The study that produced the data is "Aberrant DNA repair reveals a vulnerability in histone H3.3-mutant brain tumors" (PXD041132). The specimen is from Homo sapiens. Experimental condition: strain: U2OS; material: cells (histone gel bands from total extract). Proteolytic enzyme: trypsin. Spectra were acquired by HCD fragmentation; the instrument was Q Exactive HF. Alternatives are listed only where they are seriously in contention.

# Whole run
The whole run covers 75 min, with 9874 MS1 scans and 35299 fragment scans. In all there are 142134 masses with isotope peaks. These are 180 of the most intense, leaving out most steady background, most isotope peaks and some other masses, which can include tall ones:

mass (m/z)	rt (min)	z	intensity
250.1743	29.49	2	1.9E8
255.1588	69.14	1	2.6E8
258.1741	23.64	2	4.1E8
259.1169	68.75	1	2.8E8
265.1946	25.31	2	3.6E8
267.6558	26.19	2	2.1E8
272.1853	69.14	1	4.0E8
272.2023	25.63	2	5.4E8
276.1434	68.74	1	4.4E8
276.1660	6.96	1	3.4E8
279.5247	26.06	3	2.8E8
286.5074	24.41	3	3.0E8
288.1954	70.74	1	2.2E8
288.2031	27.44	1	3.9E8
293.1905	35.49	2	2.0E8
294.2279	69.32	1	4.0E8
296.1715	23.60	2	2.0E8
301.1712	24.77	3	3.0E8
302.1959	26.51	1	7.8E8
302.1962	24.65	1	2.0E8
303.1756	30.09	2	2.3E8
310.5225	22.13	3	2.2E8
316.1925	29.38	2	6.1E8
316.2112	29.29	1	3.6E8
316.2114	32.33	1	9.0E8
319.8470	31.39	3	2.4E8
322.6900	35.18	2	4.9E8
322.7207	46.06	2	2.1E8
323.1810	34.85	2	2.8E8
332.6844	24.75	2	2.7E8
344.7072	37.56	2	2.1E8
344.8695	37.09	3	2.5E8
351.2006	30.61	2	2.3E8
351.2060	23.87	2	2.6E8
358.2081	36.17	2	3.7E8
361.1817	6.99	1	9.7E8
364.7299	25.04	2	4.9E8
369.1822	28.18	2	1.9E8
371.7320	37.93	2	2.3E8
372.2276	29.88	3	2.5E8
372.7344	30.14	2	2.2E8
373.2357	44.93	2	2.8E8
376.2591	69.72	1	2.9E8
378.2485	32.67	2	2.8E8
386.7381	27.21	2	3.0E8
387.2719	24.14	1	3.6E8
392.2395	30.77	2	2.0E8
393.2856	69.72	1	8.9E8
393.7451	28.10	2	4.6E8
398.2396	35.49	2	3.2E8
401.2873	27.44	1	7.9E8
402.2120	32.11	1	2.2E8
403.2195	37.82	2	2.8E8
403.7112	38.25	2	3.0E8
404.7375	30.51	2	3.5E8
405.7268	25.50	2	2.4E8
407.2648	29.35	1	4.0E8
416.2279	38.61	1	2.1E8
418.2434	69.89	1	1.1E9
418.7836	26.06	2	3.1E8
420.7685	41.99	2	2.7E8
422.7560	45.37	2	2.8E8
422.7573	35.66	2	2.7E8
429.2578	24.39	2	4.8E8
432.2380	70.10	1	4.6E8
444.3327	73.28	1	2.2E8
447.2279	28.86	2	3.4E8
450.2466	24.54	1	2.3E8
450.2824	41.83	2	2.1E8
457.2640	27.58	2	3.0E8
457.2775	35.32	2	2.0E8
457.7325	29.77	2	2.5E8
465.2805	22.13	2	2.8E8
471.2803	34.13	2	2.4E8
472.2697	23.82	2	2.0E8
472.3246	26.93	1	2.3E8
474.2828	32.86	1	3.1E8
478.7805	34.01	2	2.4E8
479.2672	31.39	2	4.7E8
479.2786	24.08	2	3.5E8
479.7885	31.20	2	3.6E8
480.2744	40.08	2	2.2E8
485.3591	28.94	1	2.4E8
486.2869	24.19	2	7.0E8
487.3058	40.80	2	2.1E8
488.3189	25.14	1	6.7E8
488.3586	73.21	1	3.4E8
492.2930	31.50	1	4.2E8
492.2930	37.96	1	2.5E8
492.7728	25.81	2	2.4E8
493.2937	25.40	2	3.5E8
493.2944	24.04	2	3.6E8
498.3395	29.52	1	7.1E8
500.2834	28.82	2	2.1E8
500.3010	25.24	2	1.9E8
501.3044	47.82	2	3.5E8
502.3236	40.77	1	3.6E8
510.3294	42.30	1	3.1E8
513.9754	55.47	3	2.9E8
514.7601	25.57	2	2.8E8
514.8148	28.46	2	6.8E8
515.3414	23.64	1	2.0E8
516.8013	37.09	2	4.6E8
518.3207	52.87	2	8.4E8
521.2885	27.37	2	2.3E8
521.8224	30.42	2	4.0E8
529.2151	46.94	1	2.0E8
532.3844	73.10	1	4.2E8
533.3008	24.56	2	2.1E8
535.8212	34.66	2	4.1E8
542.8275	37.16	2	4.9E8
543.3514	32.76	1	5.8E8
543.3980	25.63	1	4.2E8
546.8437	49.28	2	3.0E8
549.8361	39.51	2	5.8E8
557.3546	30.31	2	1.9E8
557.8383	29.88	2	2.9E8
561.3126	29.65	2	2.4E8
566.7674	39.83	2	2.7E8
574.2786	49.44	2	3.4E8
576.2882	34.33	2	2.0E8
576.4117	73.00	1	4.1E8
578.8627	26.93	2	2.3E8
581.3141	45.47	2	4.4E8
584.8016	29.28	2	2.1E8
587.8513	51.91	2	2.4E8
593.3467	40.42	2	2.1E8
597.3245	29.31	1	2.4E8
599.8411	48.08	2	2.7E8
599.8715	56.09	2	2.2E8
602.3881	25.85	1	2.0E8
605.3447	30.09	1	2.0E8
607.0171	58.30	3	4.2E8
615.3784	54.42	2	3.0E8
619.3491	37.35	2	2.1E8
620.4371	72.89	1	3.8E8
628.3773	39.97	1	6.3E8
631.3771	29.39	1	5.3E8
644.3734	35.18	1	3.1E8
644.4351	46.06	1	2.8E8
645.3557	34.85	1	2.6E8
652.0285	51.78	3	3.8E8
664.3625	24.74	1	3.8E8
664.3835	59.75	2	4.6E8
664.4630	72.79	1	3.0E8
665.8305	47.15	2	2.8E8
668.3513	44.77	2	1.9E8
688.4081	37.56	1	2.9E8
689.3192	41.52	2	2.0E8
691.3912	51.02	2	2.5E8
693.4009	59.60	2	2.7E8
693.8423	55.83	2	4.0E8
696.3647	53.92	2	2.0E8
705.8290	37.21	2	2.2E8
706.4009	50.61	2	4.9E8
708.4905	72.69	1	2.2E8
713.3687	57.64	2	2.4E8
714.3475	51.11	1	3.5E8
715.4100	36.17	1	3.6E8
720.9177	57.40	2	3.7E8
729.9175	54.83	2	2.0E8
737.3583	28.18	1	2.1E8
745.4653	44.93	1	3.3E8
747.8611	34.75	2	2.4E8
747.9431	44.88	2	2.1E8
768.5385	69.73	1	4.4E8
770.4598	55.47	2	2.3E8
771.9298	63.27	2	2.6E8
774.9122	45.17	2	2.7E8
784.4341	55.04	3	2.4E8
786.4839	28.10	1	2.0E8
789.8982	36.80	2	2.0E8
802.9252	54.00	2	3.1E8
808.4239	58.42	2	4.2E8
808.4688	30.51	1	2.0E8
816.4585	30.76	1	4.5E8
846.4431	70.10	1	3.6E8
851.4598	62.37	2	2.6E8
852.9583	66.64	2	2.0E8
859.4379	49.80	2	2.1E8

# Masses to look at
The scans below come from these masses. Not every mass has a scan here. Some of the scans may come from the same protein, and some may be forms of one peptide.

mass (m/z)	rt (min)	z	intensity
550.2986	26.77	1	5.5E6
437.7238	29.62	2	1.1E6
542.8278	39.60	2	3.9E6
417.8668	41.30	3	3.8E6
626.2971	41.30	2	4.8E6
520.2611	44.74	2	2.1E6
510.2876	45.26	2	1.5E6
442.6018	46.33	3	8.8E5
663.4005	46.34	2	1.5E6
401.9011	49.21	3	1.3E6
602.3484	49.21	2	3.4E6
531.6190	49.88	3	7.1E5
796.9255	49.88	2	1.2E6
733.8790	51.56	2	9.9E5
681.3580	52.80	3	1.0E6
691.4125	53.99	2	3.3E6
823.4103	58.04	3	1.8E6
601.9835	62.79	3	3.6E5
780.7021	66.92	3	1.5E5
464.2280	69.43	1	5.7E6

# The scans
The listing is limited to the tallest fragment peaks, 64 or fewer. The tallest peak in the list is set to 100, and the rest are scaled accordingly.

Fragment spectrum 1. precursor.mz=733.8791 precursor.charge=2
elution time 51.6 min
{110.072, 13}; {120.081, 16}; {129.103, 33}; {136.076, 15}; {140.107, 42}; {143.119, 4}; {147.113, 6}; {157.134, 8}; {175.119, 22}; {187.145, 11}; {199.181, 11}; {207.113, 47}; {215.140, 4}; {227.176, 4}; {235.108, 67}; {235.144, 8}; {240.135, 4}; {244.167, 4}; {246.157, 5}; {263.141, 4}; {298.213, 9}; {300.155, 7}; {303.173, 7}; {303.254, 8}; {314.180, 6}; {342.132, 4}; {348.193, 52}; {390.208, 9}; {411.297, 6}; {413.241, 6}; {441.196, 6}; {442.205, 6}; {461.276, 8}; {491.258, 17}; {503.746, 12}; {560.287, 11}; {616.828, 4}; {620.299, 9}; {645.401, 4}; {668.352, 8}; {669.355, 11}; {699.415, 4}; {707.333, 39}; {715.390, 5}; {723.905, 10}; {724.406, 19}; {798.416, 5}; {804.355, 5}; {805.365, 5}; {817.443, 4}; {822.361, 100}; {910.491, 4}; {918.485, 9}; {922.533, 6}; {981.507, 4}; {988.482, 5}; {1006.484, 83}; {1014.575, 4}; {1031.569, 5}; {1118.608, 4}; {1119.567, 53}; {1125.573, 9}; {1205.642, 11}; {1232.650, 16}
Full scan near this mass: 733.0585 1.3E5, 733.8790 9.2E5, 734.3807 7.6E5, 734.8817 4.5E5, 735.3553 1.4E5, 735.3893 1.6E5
Peak assignments: 120.081 = F immonium, 175.119 = y1, 199.181 = int LL-CO, 207.113 = a2, 227.176 = int LL, 235.108 = b2, 298.213 = int LK[Propionyl], 300.155 = int K[Propionyl]D, 348.193 = b3, 390.208 = y3, 411.297 = int LLK[Propionyl], 413.241 = int LK[Propionyl]D, 461.276 = b4, 491.258 = y4, 503.746 = y8++, 560.287 = y9++, 616.828 = y10++, 620.299 = y5, 645.401 = b5, 707.333 = y6, 804.355 = y7-H2O, 805.365 = y7-H2O iso1, 822.361 = y7, 1006.484 = y8, 1119.567 = y9, 1232.650 = y10
Peptide call: SFLLK[Propionyl]DSETSQR
ID confidence: probable
Other candidates: none
Source protein: Serine hydroxymethyltransferase, mitochondrial (SHMT2, P34897)

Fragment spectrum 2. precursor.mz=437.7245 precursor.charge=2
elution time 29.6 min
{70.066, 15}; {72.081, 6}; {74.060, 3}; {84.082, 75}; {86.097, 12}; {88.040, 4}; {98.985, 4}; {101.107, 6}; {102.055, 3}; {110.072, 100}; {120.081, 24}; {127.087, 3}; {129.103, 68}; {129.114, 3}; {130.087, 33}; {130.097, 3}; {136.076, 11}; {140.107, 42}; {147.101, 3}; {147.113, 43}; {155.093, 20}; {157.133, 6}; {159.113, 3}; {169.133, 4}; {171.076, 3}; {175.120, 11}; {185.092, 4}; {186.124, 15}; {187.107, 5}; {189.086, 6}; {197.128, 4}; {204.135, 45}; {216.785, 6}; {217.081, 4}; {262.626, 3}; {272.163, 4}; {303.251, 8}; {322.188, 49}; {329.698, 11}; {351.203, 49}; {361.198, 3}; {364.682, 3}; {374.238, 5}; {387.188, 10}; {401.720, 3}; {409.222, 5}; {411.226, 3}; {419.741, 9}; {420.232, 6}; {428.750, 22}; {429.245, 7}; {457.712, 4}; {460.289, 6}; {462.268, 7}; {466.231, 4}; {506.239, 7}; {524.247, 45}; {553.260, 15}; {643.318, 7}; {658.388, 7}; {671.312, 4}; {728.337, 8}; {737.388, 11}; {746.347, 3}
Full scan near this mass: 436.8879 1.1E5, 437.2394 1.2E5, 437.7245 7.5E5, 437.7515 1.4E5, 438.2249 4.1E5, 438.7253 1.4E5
Peak assignments: 84.082 = K-NH3 immonium, 88.040 = D immonium, 101.107 = K immonium, 110.072 = H immonium, 120.081 = F immonium, 129.103 = y1-H2O, 130.087 = y1-NH3, 147.113 = y1, 186.124 = y2-H2O, 187.107 = y2-NH3, 204.135 = y2, 262.626 = b4++, 272.163 = int K[Propionyl]S, 322.188 = b2, 351.203 = y3, 387.188 = int K[Propionyl]SD, 409.222 = b3, 466.231 = y4, 506.239 = b4-H2O, 524.247 = b4, 553.260 = y5, 643.318 = a5, 671.312 = b5, 728.337 = b6, 737.388 = y6
Peptide call: HK[Propionyl]SDFGK
ID confidence: probable
Other candidates: none
Source protein: Calreticulin (CALR, P27797)

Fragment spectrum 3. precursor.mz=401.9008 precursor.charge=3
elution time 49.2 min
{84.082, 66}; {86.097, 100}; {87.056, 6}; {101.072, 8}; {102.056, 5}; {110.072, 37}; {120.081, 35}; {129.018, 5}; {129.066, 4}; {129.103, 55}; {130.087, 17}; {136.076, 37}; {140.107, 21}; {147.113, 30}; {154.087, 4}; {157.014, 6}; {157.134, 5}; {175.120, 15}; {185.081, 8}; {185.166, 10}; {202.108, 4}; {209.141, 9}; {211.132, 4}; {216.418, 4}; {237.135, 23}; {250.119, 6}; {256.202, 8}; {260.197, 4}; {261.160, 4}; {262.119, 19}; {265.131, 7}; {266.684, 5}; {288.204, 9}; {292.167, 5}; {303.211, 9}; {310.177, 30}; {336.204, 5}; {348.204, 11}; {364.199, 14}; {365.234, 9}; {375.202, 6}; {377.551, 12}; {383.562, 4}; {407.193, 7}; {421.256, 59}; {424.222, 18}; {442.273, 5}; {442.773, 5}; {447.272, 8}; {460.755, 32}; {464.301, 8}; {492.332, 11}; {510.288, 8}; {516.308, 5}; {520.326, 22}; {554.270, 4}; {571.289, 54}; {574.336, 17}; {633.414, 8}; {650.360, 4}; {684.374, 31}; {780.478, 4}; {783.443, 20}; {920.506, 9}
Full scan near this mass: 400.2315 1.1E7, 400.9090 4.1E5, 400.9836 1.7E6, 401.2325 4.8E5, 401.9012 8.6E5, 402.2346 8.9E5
Peak assignments: 84.082 = K-NH3 immonium, 86.097 = L/I immonium, 87.056 = N immonium, 110.072 = H immonium, 120.081 = F immonium, 129.103 = y1-H2O, 130.087 = y1-NH3, 136.076 = Y immonium, 147.113 = y1, 157.134 = a1, 209.141 = int VH-CO, 211.132 = b3++, 237.135 = int VH, 256.202 = a2, 261.160 = int IF, 262.119 = int FN, 292.167 = y2-H2O, 310.177 = y2, 336.204 = int VHV, 375.202 = int IFN, 407.193 = y3-NH3, 421.256 = b3, 424.222 = y3, 460.755 = y7++, 492.332 = a4, 510.288 = y8++, 520.326 = b4, 571.289 = y4, 633.414 = b5, 684.374 = y5, 780.478 = b6, 783.443 = y6, 920.506 = y7
Peptide call: K[Propionyl]VHVIFNYK
ID confidence: probable
Other candidates: none
Source protein: Calreticulin (CALR, P27797)

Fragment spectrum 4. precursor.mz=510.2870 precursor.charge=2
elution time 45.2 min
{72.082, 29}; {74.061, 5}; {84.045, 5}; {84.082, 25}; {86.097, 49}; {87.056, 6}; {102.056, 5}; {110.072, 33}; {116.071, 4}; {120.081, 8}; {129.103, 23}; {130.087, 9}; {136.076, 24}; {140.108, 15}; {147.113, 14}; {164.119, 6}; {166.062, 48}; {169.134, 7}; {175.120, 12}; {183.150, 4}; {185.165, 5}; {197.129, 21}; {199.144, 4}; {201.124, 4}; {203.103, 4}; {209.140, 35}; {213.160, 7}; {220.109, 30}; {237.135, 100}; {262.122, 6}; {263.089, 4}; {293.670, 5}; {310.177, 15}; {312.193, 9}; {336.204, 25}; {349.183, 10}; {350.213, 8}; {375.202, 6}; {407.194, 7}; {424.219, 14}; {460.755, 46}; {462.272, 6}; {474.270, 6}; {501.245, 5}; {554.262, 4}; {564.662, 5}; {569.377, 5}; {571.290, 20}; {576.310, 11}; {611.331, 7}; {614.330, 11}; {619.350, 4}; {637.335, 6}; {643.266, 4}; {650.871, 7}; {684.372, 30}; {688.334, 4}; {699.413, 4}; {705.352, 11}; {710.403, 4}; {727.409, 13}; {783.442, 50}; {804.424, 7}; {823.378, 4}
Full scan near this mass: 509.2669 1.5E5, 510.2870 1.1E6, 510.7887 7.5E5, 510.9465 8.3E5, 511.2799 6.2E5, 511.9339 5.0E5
Compared with scan 3, this peptide measures about 184.12 Da lighter. Shared peaks include scan 3's y1, y2, y3, y4, y5, y6 and y7++. Shifted by that mass: that scan's b3 to 237.135 (b2 here), b4 to 336.204 (b3 here).
Peak assignments: 72.082 = V immonium, 84.082 = K-NH3 immonium, 86.097 = L/I immonium, 87.056 = N immonium, 110.072 = H immonium, 120.081 = F immonium, 129.103 = y1-H2O, 130.087 = y1-NH3, 136.076 = Y immonium, 147.113 = y1, 185.165 = int VI-CO, 209.140 = a2, 213.160 = int VI, 237.135 = b2, 310.177 = y2, 336.204 = b3, 375.202 = int IFN, 407.194 = y3-NH3, 424.219 = y3, 460.755 = y7++, 474.270 = int VIFN, 554.262 = y4-NH3, 571.290 = y4, 684.372 = y5, 710.403 = b6, 783.442 = y6
Peptide call: VHVIFNYK
ID confidence: secure
Other candidates: none
Source protein: Calreticulin (CALR, P27797)

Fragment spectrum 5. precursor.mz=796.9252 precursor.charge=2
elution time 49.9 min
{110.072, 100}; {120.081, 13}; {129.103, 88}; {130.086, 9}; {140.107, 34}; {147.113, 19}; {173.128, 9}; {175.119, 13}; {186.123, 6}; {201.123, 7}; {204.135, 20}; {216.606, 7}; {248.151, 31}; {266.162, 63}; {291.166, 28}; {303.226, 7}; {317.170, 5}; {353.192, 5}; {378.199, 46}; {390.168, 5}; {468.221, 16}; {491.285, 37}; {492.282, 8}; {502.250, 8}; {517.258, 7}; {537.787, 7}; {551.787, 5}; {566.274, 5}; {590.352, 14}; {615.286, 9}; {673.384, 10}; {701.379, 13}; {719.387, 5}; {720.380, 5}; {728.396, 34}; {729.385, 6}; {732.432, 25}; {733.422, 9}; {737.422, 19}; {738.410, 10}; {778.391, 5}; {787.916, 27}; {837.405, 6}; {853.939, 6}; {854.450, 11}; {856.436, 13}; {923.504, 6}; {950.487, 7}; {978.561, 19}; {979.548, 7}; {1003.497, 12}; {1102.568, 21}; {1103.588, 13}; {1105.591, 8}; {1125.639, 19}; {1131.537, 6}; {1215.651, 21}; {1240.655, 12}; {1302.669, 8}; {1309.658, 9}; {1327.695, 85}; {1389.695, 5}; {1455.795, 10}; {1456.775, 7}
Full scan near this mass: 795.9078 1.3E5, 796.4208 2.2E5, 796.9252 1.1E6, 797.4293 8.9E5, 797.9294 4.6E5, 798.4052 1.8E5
Against scan 2, this peptide measures about 718.40 Da heavier. Recurring here: scan 2's y1 and y2. Moved by the same mass: scan 2's y6 to 1455.795 (y13 here).
Peak assignments: 110.072 = H immonium, 120.081 = F immonium, 129.103 = y1-H2O, 130.086 = y1-NH3, 147.113 = y1, 173.128 = int LS-CO, 186.123 = y2-H2O, 201.123 = int LS, 204.135 = y2, 248.151 = b2-H2O, 266.162 = b2, 291.166 = y3, 353.192 = b3, 378.199 = y4, 468.221 = b4, 491.285 = y5, 502.250 = b8++, 551.787 = b9++, 590.352 = y6, 615.286 = b5, 719.387 = y13-H2O++, 728.396 = y13++, 737.422 = y7, 787.916 = parent-H2O++, 856.436 = b7, 978.561 = y9, 1003.497 = b8, 1102.568 = b9, 1125.639 = y10, 1215.651 = b10, 1240.655 = y11, 1302.669 = b11, 1327.695 = y12, 1455.795 = y13
Peptide call: HKSDFGK[Propionyl]FVLSSGK
ID confidence: probable
Other candidates: none
Source protein: Calreticulin (CALR, P27797)

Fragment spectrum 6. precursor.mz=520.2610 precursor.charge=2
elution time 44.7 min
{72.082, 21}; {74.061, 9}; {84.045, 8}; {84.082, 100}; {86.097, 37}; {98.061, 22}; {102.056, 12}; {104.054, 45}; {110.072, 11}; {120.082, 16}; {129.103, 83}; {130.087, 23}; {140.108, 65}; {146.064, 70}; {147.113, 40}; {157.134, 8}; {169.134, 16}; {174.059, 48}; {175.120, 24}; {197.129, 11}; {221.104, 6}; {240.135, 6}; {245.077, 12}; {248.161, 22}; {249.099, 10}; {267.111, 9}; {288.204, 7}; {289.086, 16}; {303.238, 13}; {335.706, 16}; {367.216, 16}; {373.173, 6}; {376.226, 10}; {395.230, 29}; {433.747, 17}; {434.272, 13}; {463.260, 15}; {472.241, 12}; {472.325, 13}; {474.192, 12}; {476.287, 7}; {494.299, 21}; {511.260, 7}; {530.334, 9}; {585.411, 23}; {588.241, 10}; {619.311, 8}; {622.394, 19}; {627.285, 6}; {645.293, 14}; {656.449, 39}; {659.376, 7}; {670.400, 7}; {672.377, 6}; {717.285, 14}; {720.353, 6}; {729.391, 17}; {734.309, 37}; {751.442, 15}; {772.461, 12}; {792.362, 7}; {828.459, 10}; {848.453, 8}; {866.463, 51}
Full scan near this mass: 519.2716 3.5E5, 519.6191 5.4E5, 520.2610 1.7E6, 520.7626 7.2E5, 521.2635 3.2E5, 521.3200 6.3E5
Peak assignments: 72.082 = V immonium, 74.061 = T immonium, 84.045 = E-H2O immonium, 84.082 = K-NH3 immonium, 102.056 = E immonium, 104.054 = M immonium, 120.082 = F immonium, 129.103 = y1-H2O, 130.087 = y1-NH3, 146.064 = a1, 147.113 = y1, 174.059 = b1, 248.161 = y2, 289.086 = b2, 367.216 = y6-H2O++, 373.173 = int DEK, 376.226 = y6++, 395.230 = y3, 472.241 = int DEKV, 476.287 = y4-H2O, 494.299 = y4, 511.260 = parent-H2O++, 622.394 = y5, 627.285 = b5-H2O, 645.293 = b5, 751.442 = y6, 792.362 = b6, 848.453 = y7-H2O, 866.463 = y7
Peptide call: [Acetyl]-MDEKVFTK
ID confidence: secure
Other candidates: none
Source protein: Serine/threonine-protein phosphatase 2A catalytic subunit alpha isoform (PPP2CA, P67775)

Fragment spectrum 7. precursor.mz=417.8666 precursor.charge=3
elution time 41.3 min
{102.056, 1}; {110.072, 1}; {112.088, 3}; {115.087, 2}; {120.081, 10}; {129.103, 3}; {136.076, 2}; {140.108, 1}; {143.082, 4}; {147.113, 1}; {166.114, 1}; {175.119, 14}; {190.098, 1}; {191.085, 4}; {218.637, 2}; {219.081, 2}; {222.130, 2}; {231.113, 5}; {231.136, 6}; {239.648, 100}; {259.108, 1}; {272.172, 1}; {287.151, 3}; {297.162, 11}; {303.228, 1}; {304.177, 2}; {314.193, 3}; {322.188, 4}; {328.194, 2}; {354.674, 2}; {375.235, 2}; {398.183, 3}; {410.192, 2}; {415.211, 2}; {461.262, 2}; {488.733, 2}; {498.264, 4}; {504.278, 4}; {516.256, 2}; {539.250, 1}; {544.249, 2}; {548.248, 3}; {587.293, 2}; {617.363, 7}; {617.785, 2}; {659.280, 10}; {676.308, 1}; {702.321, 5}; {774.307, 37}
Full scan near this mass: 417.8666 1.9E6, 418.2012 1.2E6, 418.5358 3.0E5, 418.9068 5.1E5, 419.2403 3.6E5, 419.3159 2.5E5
Peak assignments: 102.056 = E immonium, 112.088 = R-NH3 immonium, 120.081 = F immonium, 166.114 = y2++, 175.119 = y1, 231.113 = a2, 231.136 = y3-NH3++, 239.648 = y3++, 259.108 = b2, 297.162 = y4++, 304.177 = int FR, 314.193 = y2-NH3, 354.674 = y5++, 398.183 = b3-NH3, 410.192 = y6-H2O++, 415.211 = b3, 461.262 = y3-NH3, 488.733 = y7-NH3++, 516.256 = a4, 544.249 = b4, 548.248 = int FRED, 659.280 = b5, 774.307 = b6
Peptide call: [Gln->pyro-Glu]-QFREDDFRR
ID confidence: secure
Other candidates: none
Source protein: Serine hydroxymethyltransferase, mitochondrial (SHMT2, P34897)

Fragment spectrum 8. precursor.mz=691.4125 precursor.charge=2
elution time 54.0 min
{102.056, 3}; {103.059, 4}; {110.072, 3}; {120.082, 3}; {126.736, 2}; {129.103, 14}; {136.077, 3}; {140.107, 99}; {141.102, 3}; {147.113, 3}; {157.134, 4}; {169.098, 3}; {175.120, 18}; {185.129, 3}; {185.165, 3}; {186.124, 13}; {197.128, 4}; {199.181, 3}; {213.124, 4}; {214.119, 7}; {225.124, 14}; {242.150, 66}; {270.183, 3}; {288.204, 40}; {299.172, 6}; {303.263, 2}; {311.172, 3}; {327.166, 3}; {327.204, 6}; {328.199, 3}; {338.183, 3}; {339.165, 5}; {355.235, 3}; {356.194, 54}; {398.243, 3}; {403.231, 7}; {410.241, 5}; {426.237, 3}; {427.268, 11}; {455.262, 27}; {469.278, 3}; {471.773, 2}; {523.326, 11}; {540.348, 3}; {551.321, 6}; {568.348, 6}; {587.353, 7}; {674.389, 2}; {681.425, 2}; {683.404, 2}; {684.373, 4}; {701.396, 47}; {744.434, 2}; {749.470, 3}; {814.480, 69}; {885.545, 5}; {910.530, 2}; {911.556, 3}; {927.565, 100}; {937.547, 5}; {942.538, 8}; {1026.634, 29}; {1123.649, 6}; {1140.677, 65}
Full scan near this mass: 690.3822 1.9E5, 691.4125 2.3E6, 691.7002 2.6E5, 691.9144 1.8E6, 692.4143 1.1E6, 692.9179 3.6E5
Peak assignments: 175.120 = y1, 186.124 = int NV-CO, 214.119 = int NV, 225.124 = b2-NH3, 242.150 = b2, 288.204 = y2, 299.172 = int K[Propionyl]N, 327.204 = int NVL, 328.199 = a3, 338.183 = b3-H2O, 339.165 = b3-NH3, 356.194 = b3, 398.243 = b7++, 403.231 = y3, 427.268 = a4, 455.262 = b4, 540.348 = a5, 551.321 = b5-NH3, 568.348 = b5, 587.353 = y4, 681.425 = b6, 684.373 = y5-NH3, 701.396 = y5, 814.480 = y6, 910.530 = y7-NH3, 927.565 = y7, 1026.634 = y8, 1123.649 = y9-NH3, 1140.677 = y9
Peptide call: GK[Propionyl]NVLINK[Propionyl]DIR
ID confidence: probable
Other candidates: none
Source protein: Calreticulin (CALR, P27797)

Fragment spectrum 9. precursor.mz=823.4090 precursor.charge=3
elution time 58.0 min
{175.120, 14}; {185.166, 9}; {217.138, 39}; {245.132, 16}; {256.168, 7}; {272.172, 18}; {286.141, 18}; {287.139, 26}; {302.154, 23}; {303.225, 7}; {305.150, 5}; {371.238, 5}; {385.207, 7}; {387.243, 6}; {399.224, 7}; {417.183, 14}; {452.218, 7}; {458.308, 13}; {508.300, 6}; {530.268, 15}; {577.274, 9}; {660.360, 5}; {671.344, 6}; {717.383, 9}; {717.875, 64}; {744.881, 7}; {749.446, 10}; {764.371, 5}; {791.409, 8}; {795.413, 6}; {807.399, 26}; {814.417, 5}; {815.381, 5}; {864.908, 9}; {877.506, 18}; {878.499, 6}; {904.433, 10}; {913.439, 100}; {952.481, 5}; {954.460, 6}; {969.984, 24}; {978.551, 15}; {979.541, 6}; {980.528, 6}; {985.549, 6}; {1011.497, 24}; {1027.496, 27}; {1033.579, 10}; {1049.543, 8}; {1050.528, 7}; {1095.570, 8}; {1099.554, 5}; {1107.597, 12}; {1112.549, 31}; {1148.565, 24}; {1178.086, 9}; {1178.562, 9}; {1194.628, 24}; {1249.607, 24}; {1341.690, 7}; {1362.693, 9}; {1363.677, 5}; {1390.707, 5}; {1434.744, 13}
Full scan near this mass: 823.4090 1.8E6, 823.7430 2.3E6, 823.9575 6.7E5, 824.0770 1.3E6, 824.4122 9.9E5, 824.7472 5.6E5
Peak assignments: 175.120 = y1, 217.138 = a2, 245.132 = b2, 286.141 = int GLD, 302.154 = b3, 399.224 = int DVK[Propionyl], 417.183 = int MGLD, 458.308 = y3, 530.268 = b5, 577.274 = int PDGGHL, 660.360 = y5, 791.409 = y6, 807.399 = y14++, 864.908 = y15++, 904.433 = y16-H2O++, 913.439 = y16++, 954.460 = y7, 969.984 = y17++, 1011.497 = y8, 1027.496 = y18++, 1112.549 = y20++, 1148.565 = y9, 1178.086 = y21++, 1249.607 = y10, 1362.693 = y11
Peptide call: IMGLDLPDGGHLTHGYMSDVK[Propionyl]R
ID confidence: probable
Other candidates: none
Source protein: Serine hydroxymethyltransferase, mitochondrial (SHMT2, P34897)

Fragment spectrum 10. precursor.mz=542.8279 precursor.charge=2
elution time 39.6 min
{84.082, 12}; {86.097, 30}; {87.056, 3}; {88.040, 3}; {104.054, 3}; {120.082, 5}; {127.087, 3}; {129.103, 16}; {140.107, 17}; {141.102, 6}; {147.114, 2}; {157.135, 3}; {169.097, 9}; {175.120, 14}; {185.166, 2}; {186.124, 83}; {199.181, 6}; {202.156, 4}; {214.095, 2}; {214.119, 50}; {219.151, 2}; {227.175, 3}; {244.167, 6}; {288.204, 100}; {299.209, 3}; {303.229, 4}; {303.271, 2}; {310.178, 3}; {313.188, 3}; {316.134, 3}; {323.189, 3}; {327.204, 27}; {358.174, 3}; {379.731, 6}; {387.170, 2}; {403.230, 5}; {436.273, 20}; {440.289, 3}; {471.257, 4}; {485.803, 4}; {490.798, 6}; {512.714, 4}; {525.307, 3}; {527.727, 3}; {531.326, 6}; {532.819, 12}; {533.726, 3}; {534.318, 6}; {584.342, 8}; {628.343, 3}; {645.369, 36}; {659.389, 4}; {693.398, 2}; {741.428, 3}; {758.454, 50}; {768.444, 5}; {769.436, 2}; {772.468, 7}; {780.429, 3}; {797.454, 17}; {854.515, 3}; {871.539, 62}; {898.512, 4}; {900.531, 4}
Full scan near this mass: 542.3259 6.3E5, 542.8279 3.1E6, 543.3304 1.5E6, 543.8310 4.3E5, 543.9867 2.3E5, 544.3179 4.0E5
Compared with scan 8, this peptide measures about 297.17 Da lighter. Shared peaks include that scan's y1, y2 and y3.
Peak assignments: 84.082 = K-NH3 immonium, 86.097 = L/I immonium, 87.056 = a1, 88.040 = D immonium, 175.120 = y1, 186.124 = a2, 199.181 = int LI-CO, 214.119 = b2, 227.175 = int LI, 288.204 = y2, 299.209 = a3, 310.178 = b3-NH3, 323.189 = y5++, 327.204 = b3, 358.174 = int NKD, 379.731 = y6++, 403.230 = y3, 436.273 = y7++, 440.289 = b4, 471.257 = int INKD, 485.803 = y8++, 531.326 = y4, 534.318 = parent-NH3++, 628.343 = y5-NH3, 645.369 = y5, 741.428 = y6-NH3, 758.454 = y6, 780.429 = b7-NH3, 797.454 = b7, 854.515 = y7-NH3, 871.539 = y7
Peptide call: NVLINKDIR
ID confidence: secure
Other candidates: none
Source protein: Calreticulin (CALR, P27797)

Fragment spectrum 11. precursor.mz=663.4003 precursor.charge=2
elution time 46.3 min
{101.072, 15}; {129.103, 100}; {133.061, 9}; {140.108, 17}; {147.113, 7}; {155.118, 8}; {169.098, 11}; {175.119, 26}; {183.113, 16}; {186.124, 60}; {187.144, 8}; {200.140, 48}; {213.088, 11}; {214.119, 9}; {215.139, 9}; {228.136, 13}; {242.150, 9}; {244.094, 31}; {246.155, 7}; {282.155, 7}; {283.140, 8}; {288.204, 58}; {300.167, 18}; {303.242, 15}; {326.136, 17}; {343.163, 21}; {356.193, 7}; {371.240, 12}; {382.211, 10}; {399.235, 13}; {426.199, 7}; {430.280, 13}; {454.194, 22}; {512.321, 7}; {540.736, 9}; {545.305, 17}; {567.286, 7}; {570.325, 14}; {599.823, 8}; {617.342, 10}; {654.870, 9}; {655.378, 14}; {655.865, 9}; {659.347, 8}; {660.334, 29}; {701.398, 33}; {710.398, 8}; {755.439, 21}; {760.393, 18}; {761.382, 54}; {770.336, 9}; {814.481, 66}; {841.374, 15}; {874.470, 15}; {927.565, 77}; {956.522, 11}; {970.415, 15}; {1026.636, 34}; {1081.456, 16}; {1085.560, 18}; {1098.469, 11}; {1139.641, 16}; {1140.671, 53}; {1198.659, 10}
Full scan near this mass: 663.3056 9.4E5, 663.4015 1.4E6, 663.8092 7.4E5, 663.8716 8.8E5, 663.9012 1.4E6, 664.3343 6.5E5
Compared with scan 8, the neutral mass is about 56.02 Da lighter. Recurring here: that scan's y1, y2, y5, y6, y7, y8 and y9. Shifted by that mass: scan 8's b2 to 186.124, b3 to 300.167, b4 to 399.235, b5 to 512.321.
Peak assignments: 169.098 = b2-NH3, 175.119 = y1, 186.124 = b2, 282.155 = b3-H2O, 283.140 = b3-NH3, 288.204 = y2, 300.167 = b3, 371.240 = a4, 382.211 = b4-NH3, 399.235 = b4, 512.321 = b5, 570.325 = y4-NH3, 701.398 = y5, 814.481 = y6, 927.565 = y7, 1026.636 = y8, 1140.671 = y9
Peptide call: GKNVLINK[Propionyl]DIR
ID confidence: probable
Other candidates: none
Source protein: Calreticulin (CALR, P27797)

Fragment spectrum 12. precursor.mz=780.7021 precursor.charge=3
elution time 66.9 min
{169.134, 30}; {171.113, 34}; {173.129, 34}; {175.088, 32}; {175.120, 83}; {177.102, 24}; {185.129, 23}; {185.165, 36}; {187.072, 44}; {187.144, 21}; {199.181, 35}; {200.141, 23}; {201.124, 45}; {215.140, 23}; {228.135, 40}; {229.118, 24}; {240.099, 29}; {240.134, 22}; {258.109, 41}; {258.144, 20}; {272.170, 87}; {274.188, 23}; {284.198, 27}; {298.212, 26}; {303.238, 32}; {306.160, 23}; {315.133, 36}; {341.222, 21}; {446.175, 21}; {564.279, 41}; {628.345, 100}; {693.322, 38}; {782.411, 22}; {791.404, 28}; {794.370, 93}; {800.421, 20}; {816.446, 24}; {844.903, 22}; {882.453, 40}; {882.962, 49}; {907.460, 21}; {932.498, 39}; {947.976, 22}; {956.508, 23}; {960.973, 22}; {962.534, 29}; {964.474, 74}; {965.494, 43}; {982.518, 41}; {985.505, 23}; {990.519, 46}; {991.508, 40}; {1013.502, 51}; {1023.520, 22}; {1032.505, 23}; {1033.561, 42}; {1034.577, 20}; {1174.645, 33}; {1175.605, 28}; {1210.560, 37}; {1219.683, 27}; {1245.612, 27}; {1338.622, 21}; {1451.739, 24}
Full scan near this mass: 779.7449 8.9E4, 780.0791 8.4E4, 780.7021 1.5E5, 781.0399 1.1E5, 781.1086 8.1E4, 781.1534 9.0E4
Peak assignments: 175.120 = y1, 187.072 = b2, 272.170 = y2, 315.133 = b3, 446.175 = b4, 564.279 = y4, 693.322 = y5, 794.370 = y6, 882.453 = y15++, 882.962 = y15++ iso1, 907.460 = y7, 947.976 = y16++, 964.474 = y8, 1013.502 = y17++, 1210.560 = y10, 1245.612 = b11, 1338.622 = y11, 1451.739 = y12
Peptide call: DAQMMAQILKDMGITEYEPR
ID confidence: probable
Other candidates: none
Source protein: Transcription initiation factor TFIID subunit 9 (TAF9, Q16594)

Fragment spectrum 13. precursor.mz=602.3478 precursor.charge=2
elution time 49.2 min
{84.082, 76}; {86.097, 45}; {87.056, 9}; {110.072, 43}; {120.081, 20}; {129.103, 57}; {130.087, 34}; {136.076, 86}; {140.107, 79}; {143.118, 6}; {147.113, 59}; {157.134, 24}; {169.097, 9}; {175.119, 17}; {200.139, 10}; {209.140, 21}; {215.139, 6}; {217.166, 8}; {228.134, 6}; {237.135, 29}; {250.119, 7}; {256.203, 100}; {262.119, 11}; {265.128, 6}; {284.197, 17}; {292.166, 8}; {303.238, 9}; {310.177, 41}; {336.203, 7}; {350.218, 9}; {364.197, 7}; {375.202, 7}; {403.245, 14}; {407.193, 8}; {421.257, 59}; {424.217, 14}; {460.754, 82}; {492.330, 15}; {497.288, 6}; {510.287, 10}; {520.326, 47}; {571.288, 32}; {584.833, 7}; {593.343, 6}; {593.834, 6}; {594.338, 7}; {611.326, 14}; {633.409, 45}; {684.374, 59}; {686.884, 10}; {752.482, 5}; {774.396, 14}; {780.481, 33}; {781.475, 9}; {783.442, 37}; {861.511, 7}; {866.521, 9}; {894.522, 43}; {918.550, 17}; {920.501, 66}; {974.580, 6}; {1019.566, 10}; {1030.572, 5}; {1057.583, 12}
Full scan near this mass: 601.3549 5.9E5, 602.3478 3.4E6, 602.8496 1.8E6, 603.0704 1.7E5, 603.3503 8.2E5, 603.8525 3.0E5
Same neutral mass as scan 3, in a different charge state and at about the same time. The peaks in common include scan 3's y2, y3, y4, y5, y6, y7, y7++ and y8++.
Peak assignments: 84.082 = K-NH3 immonium, 86.097 = L/I immonium, 87.056 = N immonium, 110.072 = H immonium, 120.081 = F immonium, 129.103 = y1-H2O, 130.087 = y1-NH3, 136.076 = Y immonium, 147.113 = y1, 157.134 = a1, 209.140 = int VH-CO, 237.135 = int VH, 256.203 = a2, 262.119 = int FN, 284.197 = b2, 292.166 = y2-H2O, 310.177 = y2, 336.203 = int VHV, 350.218 = int HVI, 375.202 = int IFN, 403.245 = b3-H2O, 407.193 = y3-NH3, 421.257 = b3, 424.217 = y3, 460.754 = y7++, 492.330 = a4, 497.288 = int HVIF, 510.287 = y8++, 520.326 = b4, 571.288 = y4, 593.343 = parent-H2O++, 593.834 = parent-NH3++, 594.338 = parent-NH3++ iso1, 633.409 = b5, 684.374 = y5, 752.482 = a6, 780.481 = b6, 783.442 = y6, 866.521 = a7, 894.522 = b7, 920.501 = y7, 1019.566 = y8, 1057.583 = b8
Peptide call: K[Propionyl]VHVIFNYK
ID confidence: favoured
Other candidates: [Propionyl]-KVHVIFNYK - outside chance
Source protein: Calreticulin (CALR, P27797)

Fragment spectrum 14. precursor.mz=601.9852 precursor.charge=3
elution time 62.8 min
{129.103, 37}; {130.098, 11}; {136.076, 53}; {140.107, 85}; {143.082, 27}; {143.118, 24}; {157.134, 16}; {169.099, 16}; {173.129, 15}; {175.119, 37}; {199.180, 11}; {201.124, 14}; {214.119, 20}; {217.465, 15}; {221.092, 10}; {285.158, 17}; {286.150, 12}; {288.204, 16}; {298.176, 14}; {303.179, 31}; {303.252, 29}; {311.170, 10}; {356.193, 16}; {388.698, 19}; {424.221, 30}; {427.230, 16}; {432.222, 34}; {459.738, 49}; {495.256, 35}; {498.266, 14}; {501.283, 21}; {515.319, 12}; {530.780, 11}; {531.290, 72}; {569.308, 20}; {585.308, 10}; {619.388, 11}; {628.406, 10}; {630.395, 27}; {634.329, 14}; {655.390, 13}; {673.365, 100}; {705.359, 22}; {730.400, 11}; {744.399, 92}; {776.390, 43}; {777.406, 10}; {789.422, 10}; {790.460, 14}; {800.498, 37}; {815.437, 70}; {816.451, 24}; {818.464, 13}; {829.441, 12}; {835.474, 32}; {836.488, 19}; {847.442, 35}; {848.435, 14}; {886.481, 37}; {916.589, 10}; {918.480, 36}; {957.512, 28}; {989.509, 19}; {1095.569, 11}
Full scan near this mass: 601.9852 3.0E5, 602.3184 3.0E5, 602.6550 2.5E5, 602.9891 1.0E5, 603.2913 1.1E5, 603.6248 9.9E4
Peak assignments: 136.076 = Y immonium, 143.082 = int AA, 173.129 = int LS-CO, 175.119 = y1, 201.124 = int LS, 214.119 = int AAA, 221.092 = b2, 285.158 = int AAAA, 286.150 = y2-NH3, 303.179 = y2, 432.222 = y3, 531.290 = y4, 585.308 = y5-NH3, 634.329 = b7, 673.365 = y6, 705.359 = b8, 744.399 = y7, 776.390 = b9, 815.437 = y8, 847.442 = b10, 886.481 = y9, 918.480 = b11, 957.512 = y10, 989.509 = b12
Peptide call: YGLSAAAAAAAAAAAAVEQR
ID confidence: secure
Other candidates: none
Source protein: Probable E3 ubiquitin-protein ligase IRF2BPL (IRF2BPL, Q9H1B7)

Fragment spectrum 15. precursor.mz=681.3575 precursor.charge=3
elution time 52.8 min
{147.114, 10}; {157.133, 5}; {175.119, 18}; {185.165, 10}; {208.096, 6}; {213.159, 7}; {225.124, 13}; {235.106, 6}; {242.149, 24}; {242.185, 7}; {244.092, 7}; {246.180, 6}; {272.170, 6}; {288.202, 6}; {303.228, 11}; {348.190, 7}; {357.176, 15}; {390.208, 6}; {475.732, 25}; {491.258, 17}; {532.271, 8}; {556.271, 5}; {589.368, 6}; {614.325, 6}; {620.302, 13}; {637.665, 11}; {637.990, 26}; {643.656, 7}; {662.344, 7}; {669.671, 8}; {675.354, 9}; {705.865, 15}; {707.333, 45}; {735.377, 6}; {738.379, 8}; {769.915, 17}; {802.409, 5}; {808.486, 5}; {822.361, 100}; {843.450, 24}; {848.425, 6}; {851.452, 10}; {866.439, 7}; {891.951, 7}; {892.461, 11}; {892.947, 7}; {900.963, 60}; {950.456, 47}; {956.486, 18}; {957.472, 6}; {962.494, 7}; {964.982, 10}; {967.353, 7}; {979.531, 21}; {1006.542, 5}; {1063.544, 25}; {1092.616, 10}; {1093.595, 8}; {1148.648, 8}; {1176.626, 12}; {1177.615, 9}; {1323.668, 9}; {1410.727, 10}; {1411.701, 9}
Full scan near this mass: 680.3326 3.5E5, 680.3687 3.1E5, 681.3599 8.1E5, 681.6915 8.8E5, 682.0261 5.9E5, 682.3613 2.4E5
Relative to scan 1, the neutral mass is about 575.31 Da heavier. Recurring here: that scan's y1, y3, y4, y5, y6 and y7.
Peak assignments: 175.119 = y1, 225.124 = b2-NH3, 235.106 = int SF, 242.149 = b2, 242.185 = int LK, 244.092 = int QD, 348.190 = int SFL, 357.176 = b3, 390.208 = y3, 475.732 = y8++, 491.258 = y4, 532.271 = y9++, 614.325 = b5-H2O, 620.302 = y5, 662.344 = y11++, 675.354 = parent-H2O+++, 705.865 = y12++, 707.333 = y6, 769.915 = y13++, 822.361 = y7, 843.450 = y14++, 848.425 = b7-H2O, 866.439 = b7, 891.951 = y15-H2O++, 892.461 = y15-NH3++, 900.963 = y15++, 950.456 = y8, 956.486 = y16-NH3++, 962.494 = b8-NH3, 964.982 = y16++, 979.531 = b8, 1063.544 = y9, 1092.616 = b9, 1176.626 = y10, 1410.727 = y12
Peptide call: LQDFKSFLLKDSETSQR
ID confidence: secure
Other candidates: none
Source protein: Serine hydroxymethyltransferase, mitochondrial (SHMT2, P34897)

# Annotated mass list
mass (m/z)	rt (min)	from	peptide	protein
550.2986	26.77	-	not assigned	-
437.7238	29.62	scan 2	HK[Propionyl]SDFGK	CALR
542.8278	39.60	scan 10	NVLINKDIR	CALR
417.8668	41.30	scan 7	[Gln->pyro-Glu]-QFREDDFRR	SHMT2
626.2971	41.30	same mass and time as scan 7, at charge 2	[Gln->pyro-Glu]-QFREDDFRR	SHMT2
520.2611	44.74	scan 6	[Acetyl]-MDEKVFTK	PPP2CA
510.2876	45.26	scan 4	VHVIFNYK	CALR
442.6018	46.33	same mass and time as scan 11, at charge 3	GKNVLINK[Propionyl]DIR	CALR
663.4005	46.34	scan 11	GKNVLINK[Propionyl]DIR	CALR
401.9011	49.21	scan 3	K[Propionyl]VHVIFNYK	CALR
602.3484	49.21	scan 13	K[Propionyl]VHVIFNYK (site uncertain)	CALR
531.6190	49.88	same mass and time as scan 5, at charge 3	HKSDFGK[Propionyl]FVLSSGK	CALR
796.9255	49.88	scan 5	HKSDFGK[Propionyl]FVLSSGK	CALR
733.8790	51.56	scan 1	SFLLK[Propionyl]DSETSQR	SHMT2
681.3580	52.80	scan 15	LQDFKSFLLKDSETSQR	SHMT2
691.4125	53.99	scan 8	GK[Propionyl]NVLINK[Propionyl]DIR	CALR
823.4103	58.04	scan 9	IMGLDLPDGGHLTHGYMSDVK[Propionyl]R	SHMT2
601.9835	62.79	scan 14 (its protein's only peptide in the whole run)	YGLSAAAAAAAAAAAAVEQR	IRF2BPL (rests on one peptide)
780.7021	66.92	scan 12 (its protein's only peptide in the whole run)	DAQMMAQILKDMGITEYEPR	TAF9 (rests on one peptide)
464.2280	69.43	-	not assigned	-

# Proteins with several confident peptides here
- Scans 1, 7, 9 and 15: 4 peptides of Serine hydroxymethyltransferase, mitochondrial (SHMT2, P34897). These scans cover residues 161-182, 435-443 and 465-481 of its 504 residues.
- Scans 2, 3, 4, 5, 8, 10, 11 and 13: 6 peptides of Calreticulin (CALR, P27797). These scans cover residues 42-55 and 143-162 of its 417 residues.